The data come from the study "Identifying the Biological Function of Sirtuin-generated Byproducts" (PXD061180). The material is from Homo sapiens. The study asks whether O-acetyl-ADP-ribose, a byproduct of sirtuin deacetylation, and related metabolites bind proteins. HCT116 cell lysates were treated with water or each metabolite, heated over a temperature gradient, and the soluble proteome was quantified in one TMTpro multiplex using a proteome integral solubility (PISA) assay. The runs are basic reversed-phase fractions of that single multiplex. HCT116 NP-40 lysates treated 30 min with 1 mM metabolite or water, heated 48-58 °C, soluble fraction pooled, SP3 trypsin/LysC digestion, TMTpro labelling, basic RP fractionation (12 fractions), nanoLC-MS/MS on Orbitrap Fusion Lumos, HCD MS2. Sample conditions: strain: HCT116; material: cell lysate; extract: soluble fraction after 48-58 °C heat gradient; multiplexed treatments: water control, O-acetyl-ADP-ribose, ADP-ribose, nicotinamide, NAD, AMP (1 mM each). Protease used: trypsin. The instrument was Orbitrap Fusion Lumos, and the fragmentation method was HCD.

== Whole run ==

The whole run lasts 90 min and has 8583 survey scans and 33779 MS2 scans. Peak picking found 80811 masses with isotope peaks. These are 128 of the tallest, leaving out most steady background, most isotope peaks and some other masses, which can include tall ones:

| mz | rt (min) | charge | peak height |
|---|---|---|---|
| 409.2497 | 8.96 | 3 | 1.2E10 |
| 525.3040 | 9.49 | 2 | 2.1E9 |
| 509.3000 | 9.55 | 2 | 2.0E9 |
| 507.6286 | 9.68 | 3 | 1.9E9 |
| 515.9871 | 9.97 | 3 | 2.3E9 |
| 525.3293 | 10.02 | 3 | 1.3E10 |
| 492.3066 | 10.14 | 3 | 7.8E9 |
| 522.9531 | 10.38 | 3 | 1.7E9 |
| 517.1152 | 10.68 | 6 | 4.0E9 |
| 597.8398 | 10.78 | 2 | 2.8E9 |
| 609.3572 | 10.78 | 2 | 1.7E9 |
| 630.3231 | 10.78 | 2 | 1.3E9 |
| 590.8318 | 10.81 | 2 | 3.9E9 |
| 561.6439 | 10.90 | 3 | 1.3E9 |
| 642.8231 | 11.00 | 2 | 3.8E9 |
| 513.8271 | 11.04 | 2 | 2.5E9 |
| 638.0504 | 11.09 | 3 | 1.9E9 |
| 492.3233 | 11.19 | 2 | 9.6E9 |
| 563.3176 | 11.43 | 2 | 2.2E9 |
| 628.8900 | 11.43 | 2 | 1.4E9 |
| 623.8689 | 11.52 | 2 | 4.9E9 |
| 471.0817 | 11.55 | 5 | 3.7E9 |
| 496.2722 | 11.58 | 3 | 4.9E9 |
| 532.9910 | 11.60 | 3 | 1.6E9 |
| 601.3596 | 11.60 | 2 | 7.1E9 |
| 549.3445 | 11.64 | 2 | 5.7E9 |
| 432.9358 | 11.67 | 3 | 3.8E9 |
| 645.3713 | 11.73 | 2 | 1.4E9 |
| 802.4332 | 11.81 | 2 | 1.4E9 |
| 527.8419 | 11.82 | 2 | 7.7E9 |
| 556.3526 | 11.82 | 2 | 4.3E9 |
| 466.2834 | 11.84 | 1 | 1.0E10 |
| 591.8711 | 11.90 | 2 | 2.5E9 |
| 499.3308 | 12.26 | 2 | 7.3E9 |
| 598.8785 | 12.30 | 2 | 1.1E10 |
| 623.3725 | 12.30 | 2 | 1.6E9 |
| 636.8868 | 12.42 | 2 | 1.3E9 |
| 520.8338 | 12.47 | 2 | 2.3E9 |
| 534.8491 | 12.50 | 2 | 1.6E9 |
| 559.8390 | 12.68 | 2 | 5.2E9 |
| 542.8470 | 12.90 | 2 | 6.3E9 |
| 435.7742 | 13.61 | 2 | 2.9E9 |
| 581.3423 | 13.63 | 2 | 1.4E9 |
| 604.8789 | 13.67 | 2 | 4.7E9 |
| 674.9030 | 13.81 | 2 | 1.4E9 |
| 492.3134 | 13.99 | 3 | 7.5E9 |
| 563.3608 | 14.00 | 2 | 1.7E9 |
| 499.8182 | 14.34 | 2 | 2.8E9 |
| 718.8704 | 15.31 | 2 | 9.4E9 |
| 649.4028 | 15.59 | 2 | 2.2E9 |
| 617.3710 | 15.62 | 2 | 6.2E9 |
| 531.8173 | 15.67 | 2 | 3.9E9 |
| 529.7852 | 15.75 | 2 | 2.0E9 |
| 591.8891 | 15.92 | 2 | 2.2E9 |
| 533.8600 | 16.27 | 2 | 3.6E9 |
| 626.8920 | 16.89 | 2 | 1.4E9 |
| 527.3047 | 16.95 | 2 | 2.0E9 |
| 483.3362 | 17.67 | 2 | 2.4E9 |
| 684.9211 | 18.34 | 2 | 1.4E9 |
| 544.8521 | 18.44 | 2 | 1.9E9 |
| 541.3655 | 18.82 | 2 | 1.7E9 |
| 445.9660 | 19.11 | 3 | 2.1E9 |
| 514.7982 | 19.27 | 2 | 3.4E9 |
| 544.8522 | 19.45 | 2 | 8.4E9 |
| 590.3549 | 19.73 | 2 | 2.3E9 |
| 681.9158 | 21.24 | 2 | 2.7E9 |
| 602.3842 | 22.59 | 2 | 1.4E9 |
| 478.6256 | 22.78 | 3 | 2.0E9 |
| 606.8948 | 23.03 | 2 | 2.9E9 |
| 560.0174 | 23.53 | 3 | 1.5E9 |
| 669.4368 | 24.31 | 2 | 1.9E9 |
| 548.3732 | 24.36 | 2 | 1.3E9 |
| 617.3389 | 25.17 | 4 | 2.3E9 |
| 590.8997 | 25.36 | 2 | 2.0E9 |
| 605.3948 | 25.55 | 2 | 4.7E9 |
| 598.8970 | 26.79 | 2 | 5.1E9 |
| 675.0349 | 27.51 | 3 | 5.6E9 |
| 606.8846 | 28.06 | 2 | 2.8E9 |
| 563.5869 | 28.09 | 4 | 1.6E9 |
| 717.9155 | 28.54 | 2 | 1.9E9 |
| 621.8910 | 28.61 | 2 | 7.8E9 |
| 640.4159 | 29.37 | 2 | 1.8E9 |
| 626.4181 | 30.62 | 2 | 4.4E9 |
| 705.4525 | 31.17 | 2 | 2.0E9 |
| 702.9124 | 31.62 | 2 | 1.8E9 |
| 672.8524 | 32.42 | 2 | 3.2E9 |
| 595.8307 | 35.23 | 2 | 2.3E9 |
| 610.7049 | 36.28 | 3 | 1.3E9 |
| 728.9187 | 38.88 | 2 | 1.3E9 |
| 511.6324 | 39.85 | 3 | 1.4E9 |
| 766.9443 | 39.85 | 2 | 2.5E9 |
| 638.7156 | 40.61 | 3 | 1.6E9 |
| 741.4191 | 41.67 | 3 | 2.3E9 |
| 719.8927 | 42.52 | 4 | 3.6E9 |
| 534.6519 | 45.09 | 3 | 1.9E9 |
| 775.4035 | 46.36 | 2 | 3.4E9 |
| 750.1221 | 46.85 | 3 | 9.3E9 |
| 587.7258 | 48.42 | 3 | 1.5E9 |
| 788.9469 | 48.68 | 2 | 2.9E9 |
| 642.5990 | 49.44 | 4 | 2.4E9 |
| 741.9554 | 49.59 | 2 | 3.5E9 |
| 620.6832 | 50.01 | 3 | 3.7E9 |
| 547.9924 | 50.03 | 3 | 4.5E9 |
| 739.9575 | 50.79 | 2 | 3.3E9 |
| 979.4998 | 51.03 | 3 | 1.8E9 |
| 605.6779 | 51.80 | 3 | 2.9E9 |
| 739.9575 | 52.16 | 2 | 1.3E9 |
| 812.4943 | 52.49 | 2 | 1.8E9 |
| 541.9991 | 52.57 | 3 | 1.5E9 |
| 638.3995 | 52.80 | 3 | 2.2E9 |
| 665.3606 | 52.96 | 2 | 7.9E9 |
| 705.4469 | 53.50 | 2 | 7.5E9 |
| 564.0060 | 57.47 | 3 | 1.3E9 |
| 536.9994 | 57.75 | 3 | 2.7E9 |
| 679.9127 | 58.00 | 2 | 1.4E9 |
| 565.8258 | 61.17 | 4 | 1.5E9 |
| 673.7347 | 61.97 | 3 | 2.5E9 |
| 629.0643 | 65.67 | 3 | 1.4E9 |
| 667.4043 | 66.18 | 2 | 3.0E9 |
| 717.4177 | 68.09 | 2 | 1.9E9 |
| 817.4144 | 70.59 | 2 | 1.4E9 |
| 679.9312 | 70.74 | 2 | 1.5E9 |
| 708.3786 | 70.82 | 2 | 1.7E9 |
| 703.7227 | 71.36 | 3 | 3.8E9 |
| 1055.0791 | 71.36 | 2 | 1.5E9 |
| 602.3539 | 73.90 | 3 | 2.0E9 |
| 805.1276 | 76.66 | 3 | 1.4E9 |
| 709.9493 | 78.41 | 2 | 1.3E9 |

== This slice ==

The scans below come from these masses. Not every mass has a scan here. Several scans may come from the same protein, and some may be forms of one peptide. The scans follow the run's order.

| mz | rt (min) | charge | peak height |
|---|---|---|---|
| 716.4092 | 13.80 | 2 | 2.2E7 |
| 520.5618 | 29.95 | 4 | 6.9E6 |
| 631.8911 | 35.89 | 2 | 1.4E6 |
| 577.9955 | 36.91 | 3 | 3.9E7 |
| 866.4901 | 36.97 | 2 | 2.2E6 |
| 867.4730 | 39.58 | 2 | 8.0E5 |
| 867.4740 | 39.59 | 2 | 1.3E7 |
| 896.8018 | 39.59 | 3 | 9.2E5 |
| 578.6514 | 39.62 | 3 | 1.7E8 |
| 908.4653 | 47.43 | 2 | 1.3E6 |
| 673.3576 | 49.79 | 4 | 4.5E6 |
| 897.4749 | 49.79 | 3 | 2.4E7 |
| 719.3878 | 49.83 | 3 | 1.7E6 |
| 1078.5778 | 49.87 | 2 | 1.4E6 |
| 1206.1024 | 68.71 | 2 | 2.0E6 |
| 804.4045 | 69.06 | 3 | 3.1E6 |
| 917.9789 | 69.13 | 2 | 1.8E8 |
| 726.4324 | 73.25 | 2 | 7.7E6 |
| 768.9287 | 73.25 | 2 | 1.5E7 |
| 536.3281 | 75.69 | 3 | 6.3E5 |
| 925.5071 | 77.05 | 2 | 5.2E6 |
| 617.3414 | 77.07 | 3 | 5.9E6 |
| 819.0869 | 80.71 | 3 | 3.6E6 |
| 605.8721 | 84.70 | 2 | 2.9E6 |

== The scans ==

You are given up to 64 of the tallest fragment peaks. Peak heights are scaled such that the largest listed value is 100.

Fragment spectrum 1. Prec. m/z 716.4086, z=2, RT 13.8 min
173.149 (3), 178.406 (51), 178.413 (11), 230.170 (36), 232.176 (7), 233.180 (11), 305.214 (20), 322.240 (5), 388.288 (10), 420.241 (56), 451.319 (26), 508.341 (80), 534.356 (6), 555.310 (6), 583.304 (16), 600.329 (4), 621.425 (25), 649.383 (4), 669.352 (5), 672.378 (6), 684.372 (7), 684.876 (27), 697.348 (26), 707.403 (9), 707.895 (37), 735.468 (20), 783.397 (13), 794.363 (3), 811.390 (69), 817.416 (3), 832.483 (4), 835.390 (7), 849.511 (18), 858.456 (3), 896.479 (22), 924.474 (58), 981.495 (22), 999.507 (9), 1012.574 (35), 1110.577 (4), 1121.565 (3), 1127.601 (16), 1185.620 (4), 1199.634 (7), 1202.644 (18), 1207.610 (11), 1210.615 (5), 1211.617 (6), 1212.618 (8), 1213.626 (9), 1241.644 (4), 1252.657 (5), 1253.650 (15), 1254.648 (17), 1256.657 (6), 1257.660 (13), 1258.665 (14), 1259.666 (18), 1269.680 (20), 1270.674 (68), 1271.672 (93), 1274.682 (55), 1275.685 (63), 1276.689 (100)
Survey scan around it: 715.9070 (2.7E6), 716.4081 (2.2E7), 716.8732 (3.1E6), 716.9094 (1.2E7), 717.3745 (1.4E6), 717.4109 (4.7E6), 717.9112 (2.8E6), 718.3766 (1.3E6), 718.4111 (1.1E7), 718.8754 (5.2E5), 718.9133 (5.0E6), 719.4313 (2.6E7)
Match: [+304.2071]-DYNNIGK[+304.2071], secure
Protein: Protein strawberry notch homolog 1 (SBNO1, A3KN83)
Peak labels:
305.214,intact tag
420.241,b1
451.319,y1
508.341,y2
555.310,a2
583.304,b2
621.425,y3
669.352,a3
697.348,b3
707.403,precursor-H2O²⁺
707.895,precursor-NH3²⁺
735.468,y4
783.397,a4
794.363,b4-NH3
811.390,b4
832.483,y5-NH3
849.511,y5
896.479,a5
924.474,b5
981.495,b6
1012.574,y6

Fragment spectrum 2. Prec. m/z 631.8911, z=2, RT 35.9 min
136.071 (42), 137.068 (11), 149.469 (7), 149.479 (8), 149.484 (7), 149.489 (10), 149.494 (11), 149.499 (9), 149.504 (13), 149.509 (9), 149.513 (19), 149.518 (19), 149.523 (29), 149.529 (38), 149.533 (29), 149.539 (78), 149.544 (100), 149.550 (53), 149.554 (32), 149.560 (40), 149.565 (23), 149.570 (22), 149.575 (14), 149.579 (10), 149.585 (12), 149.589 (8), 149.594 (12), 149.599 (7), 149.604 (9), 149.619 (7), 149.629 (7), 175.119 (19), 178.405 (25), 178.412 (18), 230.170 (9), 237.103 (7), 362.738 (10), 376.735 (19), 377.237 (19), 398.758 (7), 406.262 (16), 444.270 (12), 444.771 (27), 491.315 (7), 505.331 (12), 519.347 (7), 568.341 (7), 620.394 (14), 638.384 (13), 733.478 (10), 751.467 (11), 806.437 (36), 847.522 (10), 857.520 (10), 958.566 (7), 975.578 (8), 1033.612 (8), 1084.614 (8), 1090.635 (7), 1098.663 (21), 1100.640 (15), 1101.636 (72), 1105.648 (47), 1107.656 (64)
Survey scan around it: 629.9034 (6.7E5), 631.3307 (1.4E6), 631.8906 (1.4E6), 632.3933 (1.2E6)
Match: [+304.2071]-TLTLNQLR, probable
Protein: Epsin-1 (EPN1, Q9Y6I3)
Peak labels:
175.119,y1
406.262,b1
519.347,b2
620.394,b3
733.478,b4
847.522,b5
857.520,y7
975.578,b6

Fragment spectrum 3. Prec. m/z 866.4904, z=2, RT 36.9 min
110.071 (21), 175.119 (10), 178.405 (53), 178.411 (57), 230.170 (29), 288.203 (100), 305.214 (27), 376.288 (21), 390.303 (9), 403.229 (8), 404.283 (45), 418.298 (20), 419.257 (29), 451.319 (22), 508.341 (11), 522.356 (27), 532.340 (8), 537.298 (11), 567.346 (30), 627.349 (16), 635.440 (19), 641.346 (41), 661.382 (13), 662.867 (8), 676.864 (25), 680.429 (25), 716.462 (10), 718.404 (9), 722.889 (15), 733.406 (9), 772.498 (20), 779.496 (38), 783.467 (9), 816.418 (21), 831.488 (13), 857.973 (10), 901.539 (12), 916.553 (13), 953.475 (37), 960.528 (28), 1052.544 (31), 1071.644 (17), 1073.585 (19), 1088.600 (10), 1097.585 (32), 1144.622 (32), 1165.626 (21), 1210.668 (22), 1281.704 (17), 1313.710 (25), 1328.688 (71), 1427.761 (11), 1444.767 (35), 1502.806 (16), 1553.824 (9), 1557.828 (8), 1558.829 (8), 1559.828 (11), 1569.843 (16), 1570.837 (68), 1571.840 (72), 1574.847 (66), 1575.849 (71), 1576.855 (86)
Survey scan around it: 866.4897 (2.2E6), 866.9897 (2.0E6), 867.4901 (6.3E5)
Match: [+304.2071]-VYIVHGVQEDLR, secure
Protein: Exosome complex component RRP42 (EXOSC7, Q15024)
Peak labels:
110.071,Imm-H
175.119,y1
288.203,y2
305.214,intact tag
376.288,a1
403.229,y3
404.283,b1
567.346,b2
680.429,b3
722.889,b10²⁺
779.496,b4
816.418,y7
857.973,precursor-NH3²⁺
916.553,b5
953.475,y8
1052.544,y9
1165.626,y10
1328.688,y11
1444.767,b10

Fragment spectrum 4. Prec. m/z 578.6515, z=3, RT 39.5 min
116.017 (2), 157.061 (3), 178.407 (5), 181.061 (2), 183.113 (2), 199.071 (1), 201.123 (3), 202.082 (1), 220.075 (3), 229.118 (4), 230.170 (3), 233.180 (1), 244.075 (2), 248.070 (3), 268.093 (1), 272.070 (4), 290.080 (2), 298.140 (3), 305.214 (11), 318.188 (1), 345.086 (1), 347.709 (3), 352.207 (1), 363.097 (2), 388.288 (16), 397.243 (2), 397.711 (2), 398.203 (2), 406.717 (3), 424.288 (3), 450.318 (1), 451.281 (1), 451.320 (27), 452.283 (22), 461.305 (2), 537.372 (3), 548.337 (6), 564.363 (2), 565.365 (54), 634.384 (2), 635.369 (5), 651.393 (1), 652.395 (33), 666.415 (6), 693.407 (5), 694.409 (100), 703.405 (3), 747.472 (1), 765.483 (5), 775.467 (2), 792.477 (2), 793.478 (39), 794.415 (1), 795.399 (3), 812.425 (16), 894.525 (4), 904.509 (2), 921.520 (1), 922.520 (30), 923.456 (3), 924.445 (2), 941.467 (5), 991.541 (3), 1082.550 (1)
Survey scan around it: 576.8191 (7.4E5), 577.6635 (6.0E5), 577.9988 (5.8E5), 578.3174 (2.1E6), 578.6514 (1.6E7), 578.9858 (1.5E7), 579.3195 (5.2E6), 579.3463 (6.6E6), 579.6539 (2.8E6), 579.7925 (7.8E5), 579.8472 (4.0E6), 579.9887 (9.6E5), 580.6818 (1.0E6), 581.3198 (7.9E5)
Match: [+304.2071]-FIEVEC[+57.0215]SNK[+304.2071], secure
Protein: Cytosolic non-specific dipeptidase (CNDP2, Q96KP4)
Peak labels:
201.123,internal-EV-CO
202.082,internal-SN
220.075,internal-C[+57.0215]S-CO
229.118,internal-EV
248.070,internal-C[+57.0215]S
272.070,internal-EC[+57.0215]-H2O
290.080,internal-EC[+57.0215]
305.214,intact tag
318.188,y3-NH3²⁺
397.711,y4-H2O²⁺
398.203,y4-NH3²⁺
406.717,y4²⁺
424.288,a1
451.320,y1
452.283,b1
537.372,a2
548.337,y2-NH3
565.365,b2
634.384,y3-H2O
635.369,y3-NH3
652.395,y3
666.415,a3
694.409,b3
765.483,a4
775.467,b4-H2O
793.478,b4
794.415,y4-H2O
795.399,y4-NH3
812.425,y4
894.525,a5
904.509,b5-H2O
922.520,b5
923.456,y5-H2O
924.445,y5-NH3
941.467,y5
1082.550,b6

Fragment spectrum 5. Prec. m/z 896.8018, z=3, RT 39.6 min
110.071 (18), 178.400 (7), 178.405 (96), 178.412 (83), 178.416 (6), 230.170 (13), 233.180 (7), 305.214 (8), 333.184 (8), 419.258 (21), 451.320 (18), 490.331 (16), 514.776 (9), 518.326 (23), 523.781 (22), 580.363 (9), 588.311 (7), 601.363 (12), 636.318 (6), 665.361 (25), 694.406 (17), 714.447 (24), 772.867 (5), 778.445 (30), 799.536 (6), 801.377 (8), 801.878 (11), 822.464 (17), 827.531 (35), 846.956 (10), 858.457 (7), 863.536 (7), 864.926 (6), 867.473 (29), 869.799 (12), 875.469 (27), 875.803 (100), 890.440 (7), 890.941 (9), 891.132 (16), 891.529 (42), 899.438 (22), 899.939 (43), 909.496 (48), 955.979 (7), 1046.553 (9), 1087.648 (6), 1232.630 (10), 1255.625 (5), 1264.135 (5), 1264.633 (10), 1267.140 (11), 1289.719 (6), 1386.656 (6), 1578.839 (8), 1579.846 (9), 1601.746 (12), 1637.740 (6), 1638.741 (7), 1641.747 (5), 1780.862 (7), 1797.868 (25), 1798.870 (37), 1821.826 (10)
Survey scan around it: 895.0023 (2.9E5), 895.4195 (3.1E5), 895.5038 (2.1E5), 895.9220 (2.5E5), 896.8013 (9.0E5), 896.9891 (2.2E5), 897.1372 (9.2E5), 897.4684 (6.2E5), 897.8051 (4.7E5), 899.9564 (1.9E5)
Match: [+304.2071]-NVM[+15.9949]LLPVGSADD[-18.0106]GAHSQNEK[+304.2071], favoured; or [+304.2071]-NVM[+15.9949]LLPVGSAD[-18.0106]DGAHSQNEK[+304.2071], outside chance
The fragments leave the site open.
Protein: Cytosolic non-specific dipeptidase (CNDP2, Q96KP4)
Peak labels, taking the likeliest candidate:
110.071,Imm-H
305.214,intact tag
419.258,b1
451.320,y1
490.331,a2
514.776,y6-H2O²⁺
518.326,b2
523.781,y6²⁺
580.363,y2
601.363,b3-CH4SO
636.318,y9²⁺
665.361,b3
694.406,y3
714.447,b4-CH4SO
772.867,y12²⁺
778.445,b4
801.377,y13²⁺
801.878,y13²⁺ isotope
822.464,y4
827.531,b5-CH4SO
863.536,a5
875.469,precursor-CH4SO³⁺
891.132,precursor-NH3³⁺
891.529,b5
899.438,y15²⁺
899.939,y15²⁺ isotope
909.496,y5
955.979,y16²⁺
1046.553,y6
1087.648,b7
1386.656,y10
1578.839,b14-CH4SO
1579.846,b14-CH4SO isotope
1601.746,y13
1797.868,y15
1798.870,y15 isotope

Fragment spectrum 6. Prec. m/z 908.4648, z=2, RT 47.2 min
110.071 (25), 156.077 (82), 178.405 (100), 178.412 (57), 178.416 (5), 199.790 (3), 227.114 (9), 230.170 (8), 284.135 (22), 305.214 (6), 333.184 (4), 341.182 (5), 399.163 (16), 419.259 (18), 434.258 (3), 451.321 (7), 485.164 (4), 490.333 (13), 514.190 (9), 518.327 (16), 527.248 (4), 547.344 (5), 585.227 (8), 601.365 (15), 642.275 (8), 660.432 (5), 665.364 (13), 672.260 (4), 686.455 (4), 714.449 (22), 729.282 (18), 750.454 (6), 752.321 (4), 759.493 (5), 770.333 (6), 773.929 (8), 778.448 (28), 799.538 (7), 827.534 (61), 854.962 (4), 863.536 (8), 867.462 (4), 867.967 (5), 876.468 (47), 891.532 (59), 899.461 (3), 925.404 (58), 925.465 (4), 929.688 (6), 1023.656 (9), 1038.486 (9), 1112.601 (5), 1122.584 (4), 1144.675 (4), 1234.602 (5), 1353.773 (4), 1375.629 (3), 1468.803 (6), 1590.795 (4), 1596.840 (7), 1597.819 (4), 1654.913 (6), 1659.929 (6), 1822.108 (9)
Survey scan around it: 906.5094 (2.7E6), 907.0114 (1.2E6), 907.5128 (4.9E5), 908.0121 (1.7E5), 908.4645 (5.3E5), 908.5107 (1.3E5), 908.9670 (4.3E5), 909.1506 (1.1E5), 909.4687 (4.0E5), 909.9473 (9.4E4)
Match: [+304.2071]-NVM[+15.9949]LLPVGSADDGAH, secure
Protein: Cytosolic non-specific dipeptidase (CNDP2, Q96KP4)
Peak labels:
110.071,Imm-H
156.077,y1
227.114,y2
284.135,y3
305.214,intact tag
341.182,internal-PVGS
399.163,y4
419.259,b1
490.333,a2
514.190,y5
518.327,b2
527.248,internal-PVGSAD
585.227,y6
601.365,b3-CH4SO
665.364,b3
672.260,y7
714.449,b4-CH4SO
729.282,y8
750.454,a4
778.448,b4
827.534,b5-CH4SO
863.536,a5
876.468,precursor-CH4SO²⁺
891.532,b5
899.461,precursor-H2O²⁺
925.404,y10
1023.656,b7-CH4SO
1038.486,y11
1144.675,b8
1234.602,y13-CH4SO
1353.773,b11-CH4SO
1468.803,b12-CH4SO

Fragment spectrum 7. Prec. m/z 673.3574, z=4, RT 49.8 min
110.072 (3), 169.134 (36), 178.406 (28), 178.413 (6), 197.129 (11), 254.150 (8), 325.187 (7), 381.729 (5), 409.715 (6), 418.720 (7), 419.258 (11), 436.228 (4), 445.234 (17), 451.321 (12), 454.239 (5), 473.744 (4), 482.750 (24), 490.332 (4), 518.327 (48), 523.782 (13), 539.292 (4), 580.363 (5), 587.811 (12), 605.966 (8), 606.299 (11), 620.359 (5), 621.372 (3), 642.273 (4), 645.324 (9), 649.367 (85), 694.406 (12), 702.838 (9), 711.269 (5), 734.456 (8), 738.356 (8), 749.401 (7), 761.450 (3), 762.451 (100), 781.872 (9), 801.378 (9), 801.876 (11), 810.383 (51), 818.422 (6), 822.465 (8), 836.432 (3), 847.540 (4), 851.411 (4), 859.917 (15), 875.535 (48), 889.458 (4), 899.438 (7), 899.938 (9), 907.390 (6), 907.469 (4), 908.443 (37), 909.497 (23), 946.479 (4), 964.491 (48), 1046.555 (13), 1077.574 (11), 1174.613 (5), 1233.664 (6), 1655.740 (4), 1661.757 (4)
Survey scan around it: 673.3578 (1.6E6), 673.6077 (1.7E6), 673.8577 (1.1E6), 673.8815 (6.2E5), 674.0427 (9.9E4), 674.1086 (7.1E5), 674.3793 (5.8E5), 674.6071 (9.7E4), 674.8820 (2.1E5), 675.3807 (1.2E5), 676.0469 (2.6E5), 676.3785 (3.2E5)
Match: [+304.2071]-NVMLLPVGSADDGAHSQNEK[+304.2071], secure
Protein: Cytosolic non-specific dipeptidase (CNDP2, Q96KP4)
Peak labels:
110.072,Imm-H
169.134,internal-PV-CO
197.129,internal-PV
254.150,internal-PVG
419.258,b1
451.321,y1
490.332,a2
518.327,b2
523.782,y6²⁺
580.363,y2
587.811,y8²⁺
605.966,y15³⁺
606.299,y15³⁺ isotope
621.372,a3
645.324,y9²⁺
649.367,b3
694.406,y3
702.838,y10²⁺
734.456,a4
738.356,y11²⁺
762.451,b4
781.872,y12²⁺
801.378,y13-H2O²⁺
801.876,y13-NH3²⁺
810.383,y13²⁺
822.465,y4
847.540,a5
851.411,y14-NH3²⁺
859.917,y14²⁺
875.535,b5
899.438,y15-H2O²⁺
899.938,y15-NH3²⁺
908.443,y15²⁺
909.497,y5
1046.555,y6
1174.613,y8

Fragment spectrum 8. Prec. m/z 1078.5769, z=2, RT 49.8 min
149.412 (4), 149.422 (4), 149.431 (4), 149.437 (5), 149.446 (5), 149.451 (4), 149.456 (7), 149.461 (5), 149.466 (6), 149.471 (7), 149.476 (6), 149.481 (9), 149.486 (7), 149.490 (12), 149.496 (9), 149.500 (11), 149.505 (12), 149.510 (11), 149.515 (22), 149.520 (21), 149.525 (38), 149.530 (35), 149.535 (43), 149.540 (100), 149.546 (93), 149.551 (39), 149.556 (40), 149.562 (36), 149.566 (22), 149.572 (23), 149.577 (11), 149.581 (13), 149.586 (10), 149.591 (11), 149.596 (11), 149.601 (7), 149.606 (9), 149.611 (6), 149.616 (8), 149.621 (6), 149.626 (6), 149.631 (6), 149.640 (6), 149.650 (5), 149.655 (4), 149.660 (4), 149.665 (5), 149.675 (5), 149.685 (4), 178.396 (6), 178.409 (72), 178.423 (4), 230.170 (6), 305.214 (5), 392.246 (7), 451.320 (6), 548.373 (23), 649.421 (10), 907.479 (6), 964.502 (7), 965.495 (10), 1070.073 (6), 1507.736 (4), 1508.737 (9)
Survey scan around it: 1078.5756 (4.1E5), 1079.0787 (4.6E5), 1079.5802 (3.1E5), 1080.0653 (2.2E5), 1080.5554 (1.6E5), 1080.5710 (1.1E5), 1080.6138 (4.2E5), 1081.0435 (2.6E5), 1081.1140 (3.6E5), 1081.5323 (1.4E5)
Match: [+304.2071]-SGGGSSGLGLWEDTPK[+304.2071], probable
Protein: GRB10-interacting GYF protein 1 (GIGYF1, O75420)
Peak labels:
305.214,intact tag
392.246,b1
451.320,y1
548.373,y2
649.421,y3
907.479,b8
964.502,b9
1070.073,precursor-NH3²⁺
1507.736,b13

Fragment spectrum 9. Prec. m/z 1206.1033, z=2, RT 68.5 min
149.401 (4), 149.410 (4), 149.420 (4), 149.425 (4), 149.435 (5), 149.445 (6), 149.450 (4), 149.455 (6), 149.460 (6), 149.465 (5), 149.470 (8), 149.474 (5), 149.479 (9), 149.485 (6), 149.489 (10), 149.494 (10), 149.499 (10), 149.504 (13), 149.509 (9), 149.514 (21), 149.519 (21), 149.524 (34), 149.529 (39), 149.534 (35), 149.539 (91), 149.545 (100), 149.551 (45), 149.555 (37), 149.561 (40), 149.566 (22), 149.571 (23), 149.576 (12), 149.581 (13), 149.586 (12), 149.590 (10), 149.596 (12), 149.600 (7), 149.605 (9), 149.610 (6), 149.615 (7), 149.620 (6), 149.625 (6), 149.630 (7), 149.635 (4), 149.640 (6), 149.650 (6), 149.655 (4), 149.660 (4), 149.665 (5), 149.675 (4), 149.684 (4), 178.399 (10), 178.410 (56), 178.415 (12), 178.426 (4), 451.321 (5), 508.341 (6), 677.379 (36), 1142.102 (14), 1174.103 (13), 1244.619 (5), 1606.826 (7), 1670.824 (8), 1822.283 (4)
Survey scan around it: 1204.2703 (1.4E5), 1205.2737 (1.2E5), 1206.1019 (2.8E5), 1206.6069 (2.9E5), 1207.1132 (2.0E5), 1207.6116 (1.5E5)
Match: [+304.2071]-GSLDPESIFEM[+15.9949]M[+15.9949]ETGK[+304.2071], uncertain
Protein: Exosome complex component RRP42 (EXOSC7, Q15024), if the peptide is right
Peak labels:
451.321,y1
508.341,y2
677.379,b4
1174.103,precursor-CH4SO²⁺
1244.619,y8-CH4SO
1670.824,y12-CH4SO

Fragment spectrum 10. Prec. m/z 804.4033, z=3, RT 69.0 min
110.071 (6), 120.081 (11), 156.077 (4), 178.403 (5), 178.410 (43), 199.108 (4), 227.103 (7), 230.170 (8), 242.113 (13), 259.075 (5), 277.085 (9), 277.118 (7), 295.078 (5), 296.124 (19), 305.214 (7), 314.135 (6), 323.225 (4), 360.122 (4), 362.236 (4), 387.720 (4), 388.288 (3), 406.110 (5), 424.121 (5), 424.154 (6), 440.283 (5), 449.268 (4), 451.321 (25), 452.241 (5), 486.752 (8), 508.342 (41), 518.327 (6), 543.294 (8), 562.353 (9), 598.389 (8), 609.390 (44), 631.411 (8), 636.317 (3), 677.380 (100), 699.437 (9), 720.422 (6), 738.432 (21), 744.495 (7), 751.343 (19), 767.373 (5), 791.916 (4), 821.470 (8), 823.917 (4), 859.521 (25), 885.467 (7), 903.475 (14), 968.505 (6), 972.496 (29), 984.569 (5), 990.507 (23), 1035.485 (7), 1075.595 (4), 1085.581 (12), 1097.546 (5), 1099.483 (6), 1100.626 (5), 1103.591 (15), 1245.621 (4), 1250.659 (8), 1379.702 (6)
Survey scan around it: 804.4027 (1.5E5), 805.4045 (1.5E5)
Match: [+304.2071]-GSLDPESIFEM[+15.9949]M[+15.9949]ETGK[+304.2071], secure
Protein: Exosome complex component RRP42 (EXOSC7, Q15024)
Peak labels:
120.081,Imm-F
199.108,internal-PE-CO
227.103,internal-PE
259.075,internal-EM[+15.9949]-H2O
277.085,internal-EM[+15.9949]
277.118,internal-FE
295.078,internal-M[+15.9949]M[+15.9949]
296.124,internal-PES-H2O
305.214,intact tag
314.135,internal-PES
362.236,b1
406.110,internal-EM[+15.9949]M[+15.9949]-H2O
424.121,internal-EM[+15.9949]M[+15.9949]
424.154,internal-FEM[+15.9949]
449.268,b2
451.321,y1
508.342,y2
562.353,b3
609.390,y3
677.380,b4
720.422,y4-H2O
738.432,y4
821.470,y5-CH4SO
885.467,y5
903.475,b6
968.505,y6-CH4SO
972.496,b7-H2O
990.507,b7
1075.595,a8
1085.581,b8-H2O
1097.546,y7-CH4SO
1103.591,b8
1250.659,b9
1379.702,b10

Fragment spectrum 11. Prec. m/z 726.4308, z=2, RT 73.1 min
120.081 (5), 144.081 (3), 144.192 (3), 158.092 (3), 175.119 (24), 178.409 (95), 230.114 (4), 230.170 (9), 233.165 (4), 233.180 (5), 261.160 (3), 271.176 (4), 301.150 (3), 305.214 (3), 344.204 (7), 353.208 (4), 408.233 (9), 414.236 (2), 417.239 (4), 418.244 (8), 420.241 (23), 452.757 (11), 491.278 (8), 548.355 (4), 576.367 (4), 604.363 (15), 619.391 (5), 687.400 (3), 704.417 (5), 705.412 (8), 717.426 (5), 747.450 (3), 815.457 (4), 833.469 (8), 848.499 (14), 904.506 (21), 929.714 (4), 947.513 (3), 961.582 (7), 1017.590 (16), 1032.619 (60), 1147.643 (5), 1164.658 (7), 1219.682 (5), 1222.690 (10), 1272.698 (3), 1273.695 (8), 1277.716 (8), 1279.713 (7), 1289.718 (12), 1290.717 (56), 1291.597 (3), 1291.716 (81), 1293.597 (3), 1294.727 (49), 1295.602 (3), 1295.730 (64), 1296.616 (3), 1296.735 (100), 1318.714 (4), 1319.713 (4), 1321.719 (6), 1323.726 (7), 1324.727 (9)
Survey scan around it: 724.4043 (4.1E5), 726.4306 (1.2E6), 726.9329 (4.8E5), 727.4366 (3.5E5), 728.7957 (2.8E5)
Match: [+304.2071]-DAITQALFLR, secure
Protein: WD repeat-containing protein 3 (WDR3, Q9UNX4)
Peak labels:
120.081,Imm-F
158.092,y1-NH3
175.119,y1
271.176,y2-NH3
301.150,internal-TQA
305.214,intact tag
414.236,internal-AITQ
418.244,y3-NH3
420.241,b1
491.278,b2
548.355,y4
576.367,a3
604.363,b3
619.391,y5
687.400,b4-H2O
705.412,b4
717.426,precursor-H2O²⁺
747.450,y6
815.457,b5-H2O
833.469,b5
848.499,y7
904.506,b6
961.582,y8
1017.590,b7
1032.619,y9
1164.658,b8

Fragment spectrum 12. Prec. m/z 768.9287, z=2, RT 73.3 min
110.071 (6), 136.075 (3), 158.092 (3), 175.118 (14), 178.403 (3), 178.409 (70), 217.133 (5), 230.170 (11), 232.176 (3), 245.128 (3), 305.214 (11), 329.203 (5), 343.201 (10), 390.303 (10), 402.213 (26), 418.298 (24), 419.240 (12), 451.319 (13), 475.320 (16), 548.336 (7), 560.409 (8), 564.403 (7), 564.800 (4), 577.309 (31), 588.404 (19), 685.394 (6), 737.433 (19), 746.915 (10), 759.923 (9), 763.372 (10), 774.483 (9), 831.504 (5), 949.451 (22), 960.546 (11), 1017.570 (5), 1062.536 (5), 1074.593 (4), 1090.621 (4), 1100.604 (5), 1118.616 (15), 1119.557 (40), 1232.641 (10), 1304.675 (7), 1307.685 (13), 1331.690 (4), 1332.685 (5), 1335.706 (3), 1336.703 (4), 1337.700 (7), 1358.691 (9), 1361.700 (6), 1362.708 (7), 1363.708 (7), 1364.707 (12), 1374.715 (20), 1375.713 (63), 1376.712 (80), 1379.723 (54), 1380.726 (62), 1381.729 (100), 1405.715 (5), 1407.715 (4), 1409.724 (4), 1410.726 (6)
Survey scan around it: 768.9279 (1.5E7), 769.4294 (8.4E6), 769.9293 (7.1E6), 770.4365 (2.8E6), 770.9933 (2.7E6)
Match: [+304.2071]-LGIWGEGTPFR, secure
Protein: Protein strawberry notch homolog 1 (SBNO1, A3KN83) (or a close relative)
Peak labels:
158.092,y1-NH3
175.118,y1
305.214,intact tag
390.303,a1
402.213,y3-NH3
418.298,b1
419.240,y3
475.320,b2
560.409,a3
577.309,y5
588.404,b3
759.923,precursor-H2O²⁺
763.372,y7
774.483,b4
831.504,b5
949.451,y8
960.546,b6
1017.570,b7
1062.536,y9
1090.621,a8
1100.604,b8-H2O
1118.616,b8
1119.557,y10

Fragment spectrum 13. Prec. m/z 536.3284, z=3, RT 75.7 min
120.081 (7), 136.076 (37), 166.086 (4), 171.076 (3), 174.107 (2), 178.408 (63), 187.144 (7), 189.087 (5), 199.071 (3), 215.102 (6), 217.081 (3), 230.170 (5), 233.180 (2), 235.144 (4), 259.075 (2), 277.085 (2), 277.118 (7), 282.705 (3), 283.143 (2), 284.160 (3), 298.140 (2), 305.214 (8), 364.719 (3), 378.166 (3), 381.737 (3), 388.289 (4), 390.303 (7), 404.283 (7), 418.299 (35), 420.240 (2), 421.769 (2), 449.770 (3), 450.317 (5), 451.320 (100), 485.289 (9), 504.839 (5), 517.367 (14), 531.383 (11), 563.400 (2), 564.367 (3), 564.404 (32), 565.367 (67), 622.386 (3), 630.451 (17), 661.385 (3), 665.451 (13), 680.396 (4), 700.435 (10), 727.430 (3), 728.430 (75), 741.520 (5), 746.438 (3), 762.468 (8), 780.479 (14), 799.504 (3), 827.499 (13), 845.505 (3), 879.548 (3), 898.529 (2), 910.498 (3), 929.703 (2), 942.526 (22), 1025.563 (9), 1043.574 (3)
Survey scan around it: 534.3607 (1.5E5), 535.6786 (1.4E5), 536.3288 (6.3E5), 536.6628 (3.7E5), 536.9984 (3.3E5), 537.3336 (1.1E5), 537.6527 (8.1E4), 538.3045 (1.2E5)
Match: [+304.2071]-IFYVDTLK[+304.2071], secure
Protein: WD repeat-containing protein 3 (WDR3, Q9UNX4)
Peak labels:
120.081,Imm-F
136.076,Imm-Y
189.087,internal-DT-CO
199.071,internal-DT-H2O
215.102,internal-VD
217.081,internal-DT
282.705,y2²⁺
305.214,intact tag
378.166,internal-YVD
381.737,y4-H2O²⁺
390.303,a1
418.299,b1
451.320,y1
564.404,y2
565.367,b2
665.451,y3
700.435,a3
728.430,b3
762.468,y4-H2O
780.479,y4
799.504,a4
827.499,b4
879.548,y5
942.526,b5
1025.563,b6-H2O
1043.574,b6

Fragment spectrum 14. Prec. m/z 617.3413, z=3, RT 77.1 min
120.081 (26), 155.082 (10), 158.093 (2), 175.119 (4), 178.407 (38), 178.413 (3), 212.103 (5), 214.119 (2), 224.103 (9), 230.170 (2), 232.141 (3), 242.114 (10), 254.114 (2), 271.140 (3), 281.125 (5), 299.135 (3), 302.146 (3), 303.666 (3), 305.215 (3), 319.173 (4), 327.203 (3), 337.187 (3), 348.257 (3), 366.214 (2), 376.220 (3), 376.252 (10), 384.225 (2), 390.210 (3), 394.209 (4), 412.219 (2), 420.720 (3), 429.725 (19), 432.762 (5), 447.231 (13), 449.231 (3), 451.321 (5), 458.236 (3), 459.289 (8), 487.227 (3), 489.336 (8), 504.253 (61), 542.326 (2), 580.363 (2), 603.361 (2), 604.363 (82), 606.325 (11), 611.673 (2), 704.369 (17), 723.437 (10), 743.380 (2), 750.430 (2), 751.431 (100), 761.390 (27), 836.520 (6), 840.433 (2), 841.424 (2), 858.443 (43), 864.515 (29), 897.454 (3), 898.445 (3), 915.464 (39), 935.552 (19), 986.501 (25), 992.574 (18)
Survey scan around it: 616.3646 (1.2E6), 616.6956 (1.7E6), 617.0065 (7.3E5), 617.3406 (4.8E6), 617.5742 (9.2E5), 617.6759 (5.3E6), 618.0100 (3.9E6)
Match: [+304.2071]-ALDFLAGPGSLGGASGR, secure
Protein: Cyclin-G-associated kinase (GAK, O14976)
Peak labels:
120.081,Imm-F
155.082,internal-GP
158.093,y1-NH3
175.119,y1
212.103,internal-GPG
224.103,internal-PGS-H2O
232.141,y2
242.114,internal-PGS
299.135,internal-GPGS
302.146,y3-NH3
305.215,intact tag
319.173,y3
348.257,a1
376.252,b1
390.210,y4
412.219,internal-PGSLG
420.720,y10-H2O²⁺
429.725,y10²⁺
447.231,y5
449.231,y11-H2O²⁺
458.236,y11²⁺
487.227,y6-NH3
489.336,b2
504.253,y6
604.363,b3
704.369,y8
723.437,a4
743.380,y9-H2O
751.431,b4
761.390,y9
836.520,a5
840.433,y10-H2O
841.424,y10-NH3
858.443,y10
864.515,b5
897.454,y11-H2O
898.445,y11-NH3
915.464,y11
935.552,b6
986.501,y12
992.574,b7

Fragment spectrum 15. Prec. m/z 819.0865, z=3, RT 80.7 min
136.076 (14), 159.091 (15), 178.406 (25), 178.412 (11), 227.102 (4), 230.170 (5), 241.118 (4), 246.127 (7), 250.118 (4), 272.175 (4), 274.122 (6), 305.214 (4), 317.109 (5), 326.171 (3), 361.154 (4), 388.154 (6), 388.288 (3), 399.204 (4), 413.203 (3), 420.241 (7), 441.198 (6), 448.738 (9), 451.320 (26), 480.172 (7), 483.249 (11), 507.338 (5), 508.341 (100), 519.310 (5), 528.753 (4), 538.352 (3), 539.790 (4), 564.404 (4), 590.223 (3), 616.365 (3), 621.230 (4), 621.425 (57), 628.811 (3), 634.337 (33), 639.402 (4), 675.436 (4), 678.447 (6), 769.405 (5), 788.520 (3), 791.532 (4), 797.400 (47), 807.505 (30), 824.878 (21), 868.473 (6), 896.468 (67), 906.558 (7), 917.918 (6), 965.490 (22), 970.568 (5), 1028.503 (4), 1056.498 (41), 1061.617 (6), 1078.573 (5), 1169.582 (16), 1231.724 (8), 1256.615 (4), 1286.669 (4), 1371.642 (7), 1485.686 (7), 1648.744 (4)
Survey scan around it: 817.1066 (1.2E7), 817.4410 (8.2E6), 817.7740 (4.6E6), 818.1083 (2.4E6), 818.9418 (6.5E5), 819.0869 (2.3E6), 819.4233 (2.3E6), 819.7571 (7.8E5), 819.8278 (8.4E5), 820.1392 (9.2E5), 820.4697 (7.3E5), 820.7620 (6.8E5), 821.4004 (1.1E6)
Match: [+304.2071]-DVDYVC[+57.0215]ISDNYWLGK[+304.2071], secure
Protein: Cytosolic non-specific dipeptidase (CNDP2, Q96KP4)
Peak labels:
136.076,Imm-Y
159.091,Imm-W
246.127,internal-C[+57.0215]I-CO
274.122,internal-C[+57.0215]I
305.214,intact tag
317.109,internal-SDN
361.154,internal-C[+57.0215]IS
420.241,b1
451.320,y1
480.172,internal-SDNY
508.341,y2
519.310,b2
621.425,y3
634.337,b3
769.405,a4
797.400,b4
807.505,y4
868.473,a5
896.468,b5
970.568,y5
1028.503,a6
1056.498,b6
1169.582,b7
1256.615,b8
1286.669,y8
1371.642,b9
1485.686,b10
1648.744,b11

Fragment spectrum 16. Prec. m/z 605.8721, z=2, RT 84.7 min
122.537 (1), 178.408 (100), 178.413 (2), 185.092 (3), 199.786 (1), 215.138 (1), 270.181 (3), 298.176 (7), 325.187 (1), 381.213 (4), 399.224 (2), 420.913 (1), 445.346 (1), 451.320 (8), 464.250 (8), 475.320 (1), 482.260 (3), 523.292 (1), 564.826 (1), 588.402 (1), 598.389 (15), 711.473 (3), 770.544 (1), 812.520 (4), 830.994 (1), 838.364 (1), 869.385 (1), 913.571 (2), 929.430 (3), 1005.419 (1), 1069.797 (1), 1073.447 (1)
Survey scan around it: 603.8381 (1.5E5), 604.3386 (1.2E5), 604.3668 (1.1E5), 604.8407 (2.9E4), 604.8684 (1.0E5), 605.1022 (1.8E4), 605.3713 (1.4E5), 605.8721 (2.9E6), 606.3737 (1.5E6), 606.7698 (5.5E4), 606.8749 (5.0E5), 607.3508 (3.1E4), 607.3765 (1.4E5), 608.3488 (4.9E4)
Match: [+42.0106]-AALTTLFK[+304.2071], secure
Protein: Cytosolic non-specific dipeptidase (CNDP2, Q96KP4)
Peak labels:
185.092,b2
270.181,a3
298.176,b3
381.213,b4-H2O
399.224,b4
451.320,y1
482.260,b5-H2O
598.389,y2
711.473,y3
812.520,y4
913.571,y5

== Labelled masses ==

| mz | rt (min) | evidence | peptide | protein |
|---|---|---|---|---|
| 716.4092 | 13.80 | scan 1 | [+304.2071]-DYNNIGK[+304.2071] | SBNO1 |
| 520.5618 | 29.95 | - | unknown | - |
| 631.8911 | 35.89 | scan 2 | [+304.2071]-TLTLNQLR | EPN1 |
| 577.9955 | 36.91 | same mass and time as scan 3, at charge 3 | [+304.2071]-VYIVHGVQEDLR | EXOSC7 |
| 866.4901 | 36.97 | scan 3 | [+304.2071]-VYIVHGVQEDLR | EXOSC7 |
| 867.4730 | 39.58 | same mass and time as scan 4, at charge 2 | [+304.2071]-FIEVEC[+57.0215]SNK[+304.2071] | CNDP2 |
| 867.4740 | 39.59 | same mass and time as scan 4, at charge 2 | [+304.2071]-FIEVEC[+57.0215]SNK[+304.2071] | CNDP2 |
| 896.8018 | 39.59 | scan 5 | [+304.2071]-NVM[+15.9949]LLPVGSADD[-18.0106]GAHSQNEK[+304.2071] (site uncertain) | CNDP2 |
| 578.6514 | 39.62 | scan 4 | [+304.2071]-FIEVEC[+57.0215]SNK[+304.2071] | CNDP2 |
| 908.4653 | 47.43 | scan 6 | [+304.2071]-NVM[+15.9949]LLPVGSADDGAH | CNDP2 |
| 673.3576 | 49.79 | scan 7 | [+304.2071]-NVMLLPVGSADDGAHSQNEK[+304.2071] | CNDP2 |
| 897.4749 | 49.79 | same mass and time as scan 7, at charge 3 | [+304.2071]-NVMLLPVGSADDGAHSQNEK[+304.2071] | CNDP2 |
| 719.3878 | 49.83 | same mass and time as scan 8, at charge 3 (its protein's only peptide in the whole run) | [+304.2071]-SGGGSSGLGLWEDTPK[+304.2071] | GIGYF1 (rests on one peptide) |
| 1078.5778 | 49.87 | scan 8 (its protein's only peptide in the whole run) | [+304.2071]-SGGGSSGLGLWEDTPK[+304.2071] | GIGYF1 (rests on one peptide) |
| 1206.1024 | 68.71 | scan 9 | [+304.2071]-GSLDPESIFEM[+15.9949]M[+15.9949]ETGK[+304.2071] (uncertain) | EXOSC7, if the peptide is right |
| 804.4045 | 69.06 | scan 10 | [+304.2071]-GSLDPESIFEM[+15.9949]M[+15.9949]ETGK[+304.2071] | EXOSC7 |
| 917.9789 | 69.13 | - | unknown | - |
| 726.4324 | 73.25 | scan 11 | [+304.2071]-DAITQALFLR | WDR3 |
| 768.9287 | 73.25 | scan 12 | [+304.2071]-LGIWGEGTPFR | SBNO1 (or a close relative) |
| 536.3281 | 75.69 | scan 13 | [+304.2071]-IFYVDTLK[+304.2071] | WDR3 |
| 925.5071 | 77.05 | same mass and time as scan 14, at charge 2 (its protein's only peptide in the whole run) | [+304.2071]-ALDFLAGPGSLGGASGR | GAK (rests on one peptide) |
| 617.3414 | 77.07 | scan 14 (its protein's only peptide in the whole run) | [+304.2071]-ALDFLAGPGSLGGASGR | GAK (rests on one peptide) |
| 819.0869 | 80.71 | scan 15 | [+304.2071]-DVDYVC[+57.0215]ISDNYWLGK[+304.2071] | CNDP2 |
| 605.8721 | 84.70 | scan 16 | [+42.0106]-AALTTLFK[+304.2071] | CNDP2 |

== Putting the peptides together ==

- Scans 1 and 12: 2 peptides of Protein strawberry notch homolog 1 (SBNO1, A3KN83). These scans cover residues 491-501 and 1099-1105 of its 1393 residues. 1 of the peptides could also come from a close relative.
- Scans 3 and 10: 2 peptides of Exosome complex component RRP42 (EXOSC7, Q15024). These scans cover residues 12-23 and 245-260 of its 291 residues. Scan 9 may belong here too.
- Scans 4, 5, 6, 7, 15 and 16: 5 peptides of Cytosolic non-specific dipeptidase (CNDP2, Q96KP4). These scans cover residues 2-9, 187-201, 217-225 and 431-450 of its 475 residues.
- Scans 11 and 13: 2 peptides of WD repeat-containing protein 3 (WDR3, Q9UNX4). These scans cover residues 150-159 and 575-582 of its 943 residues.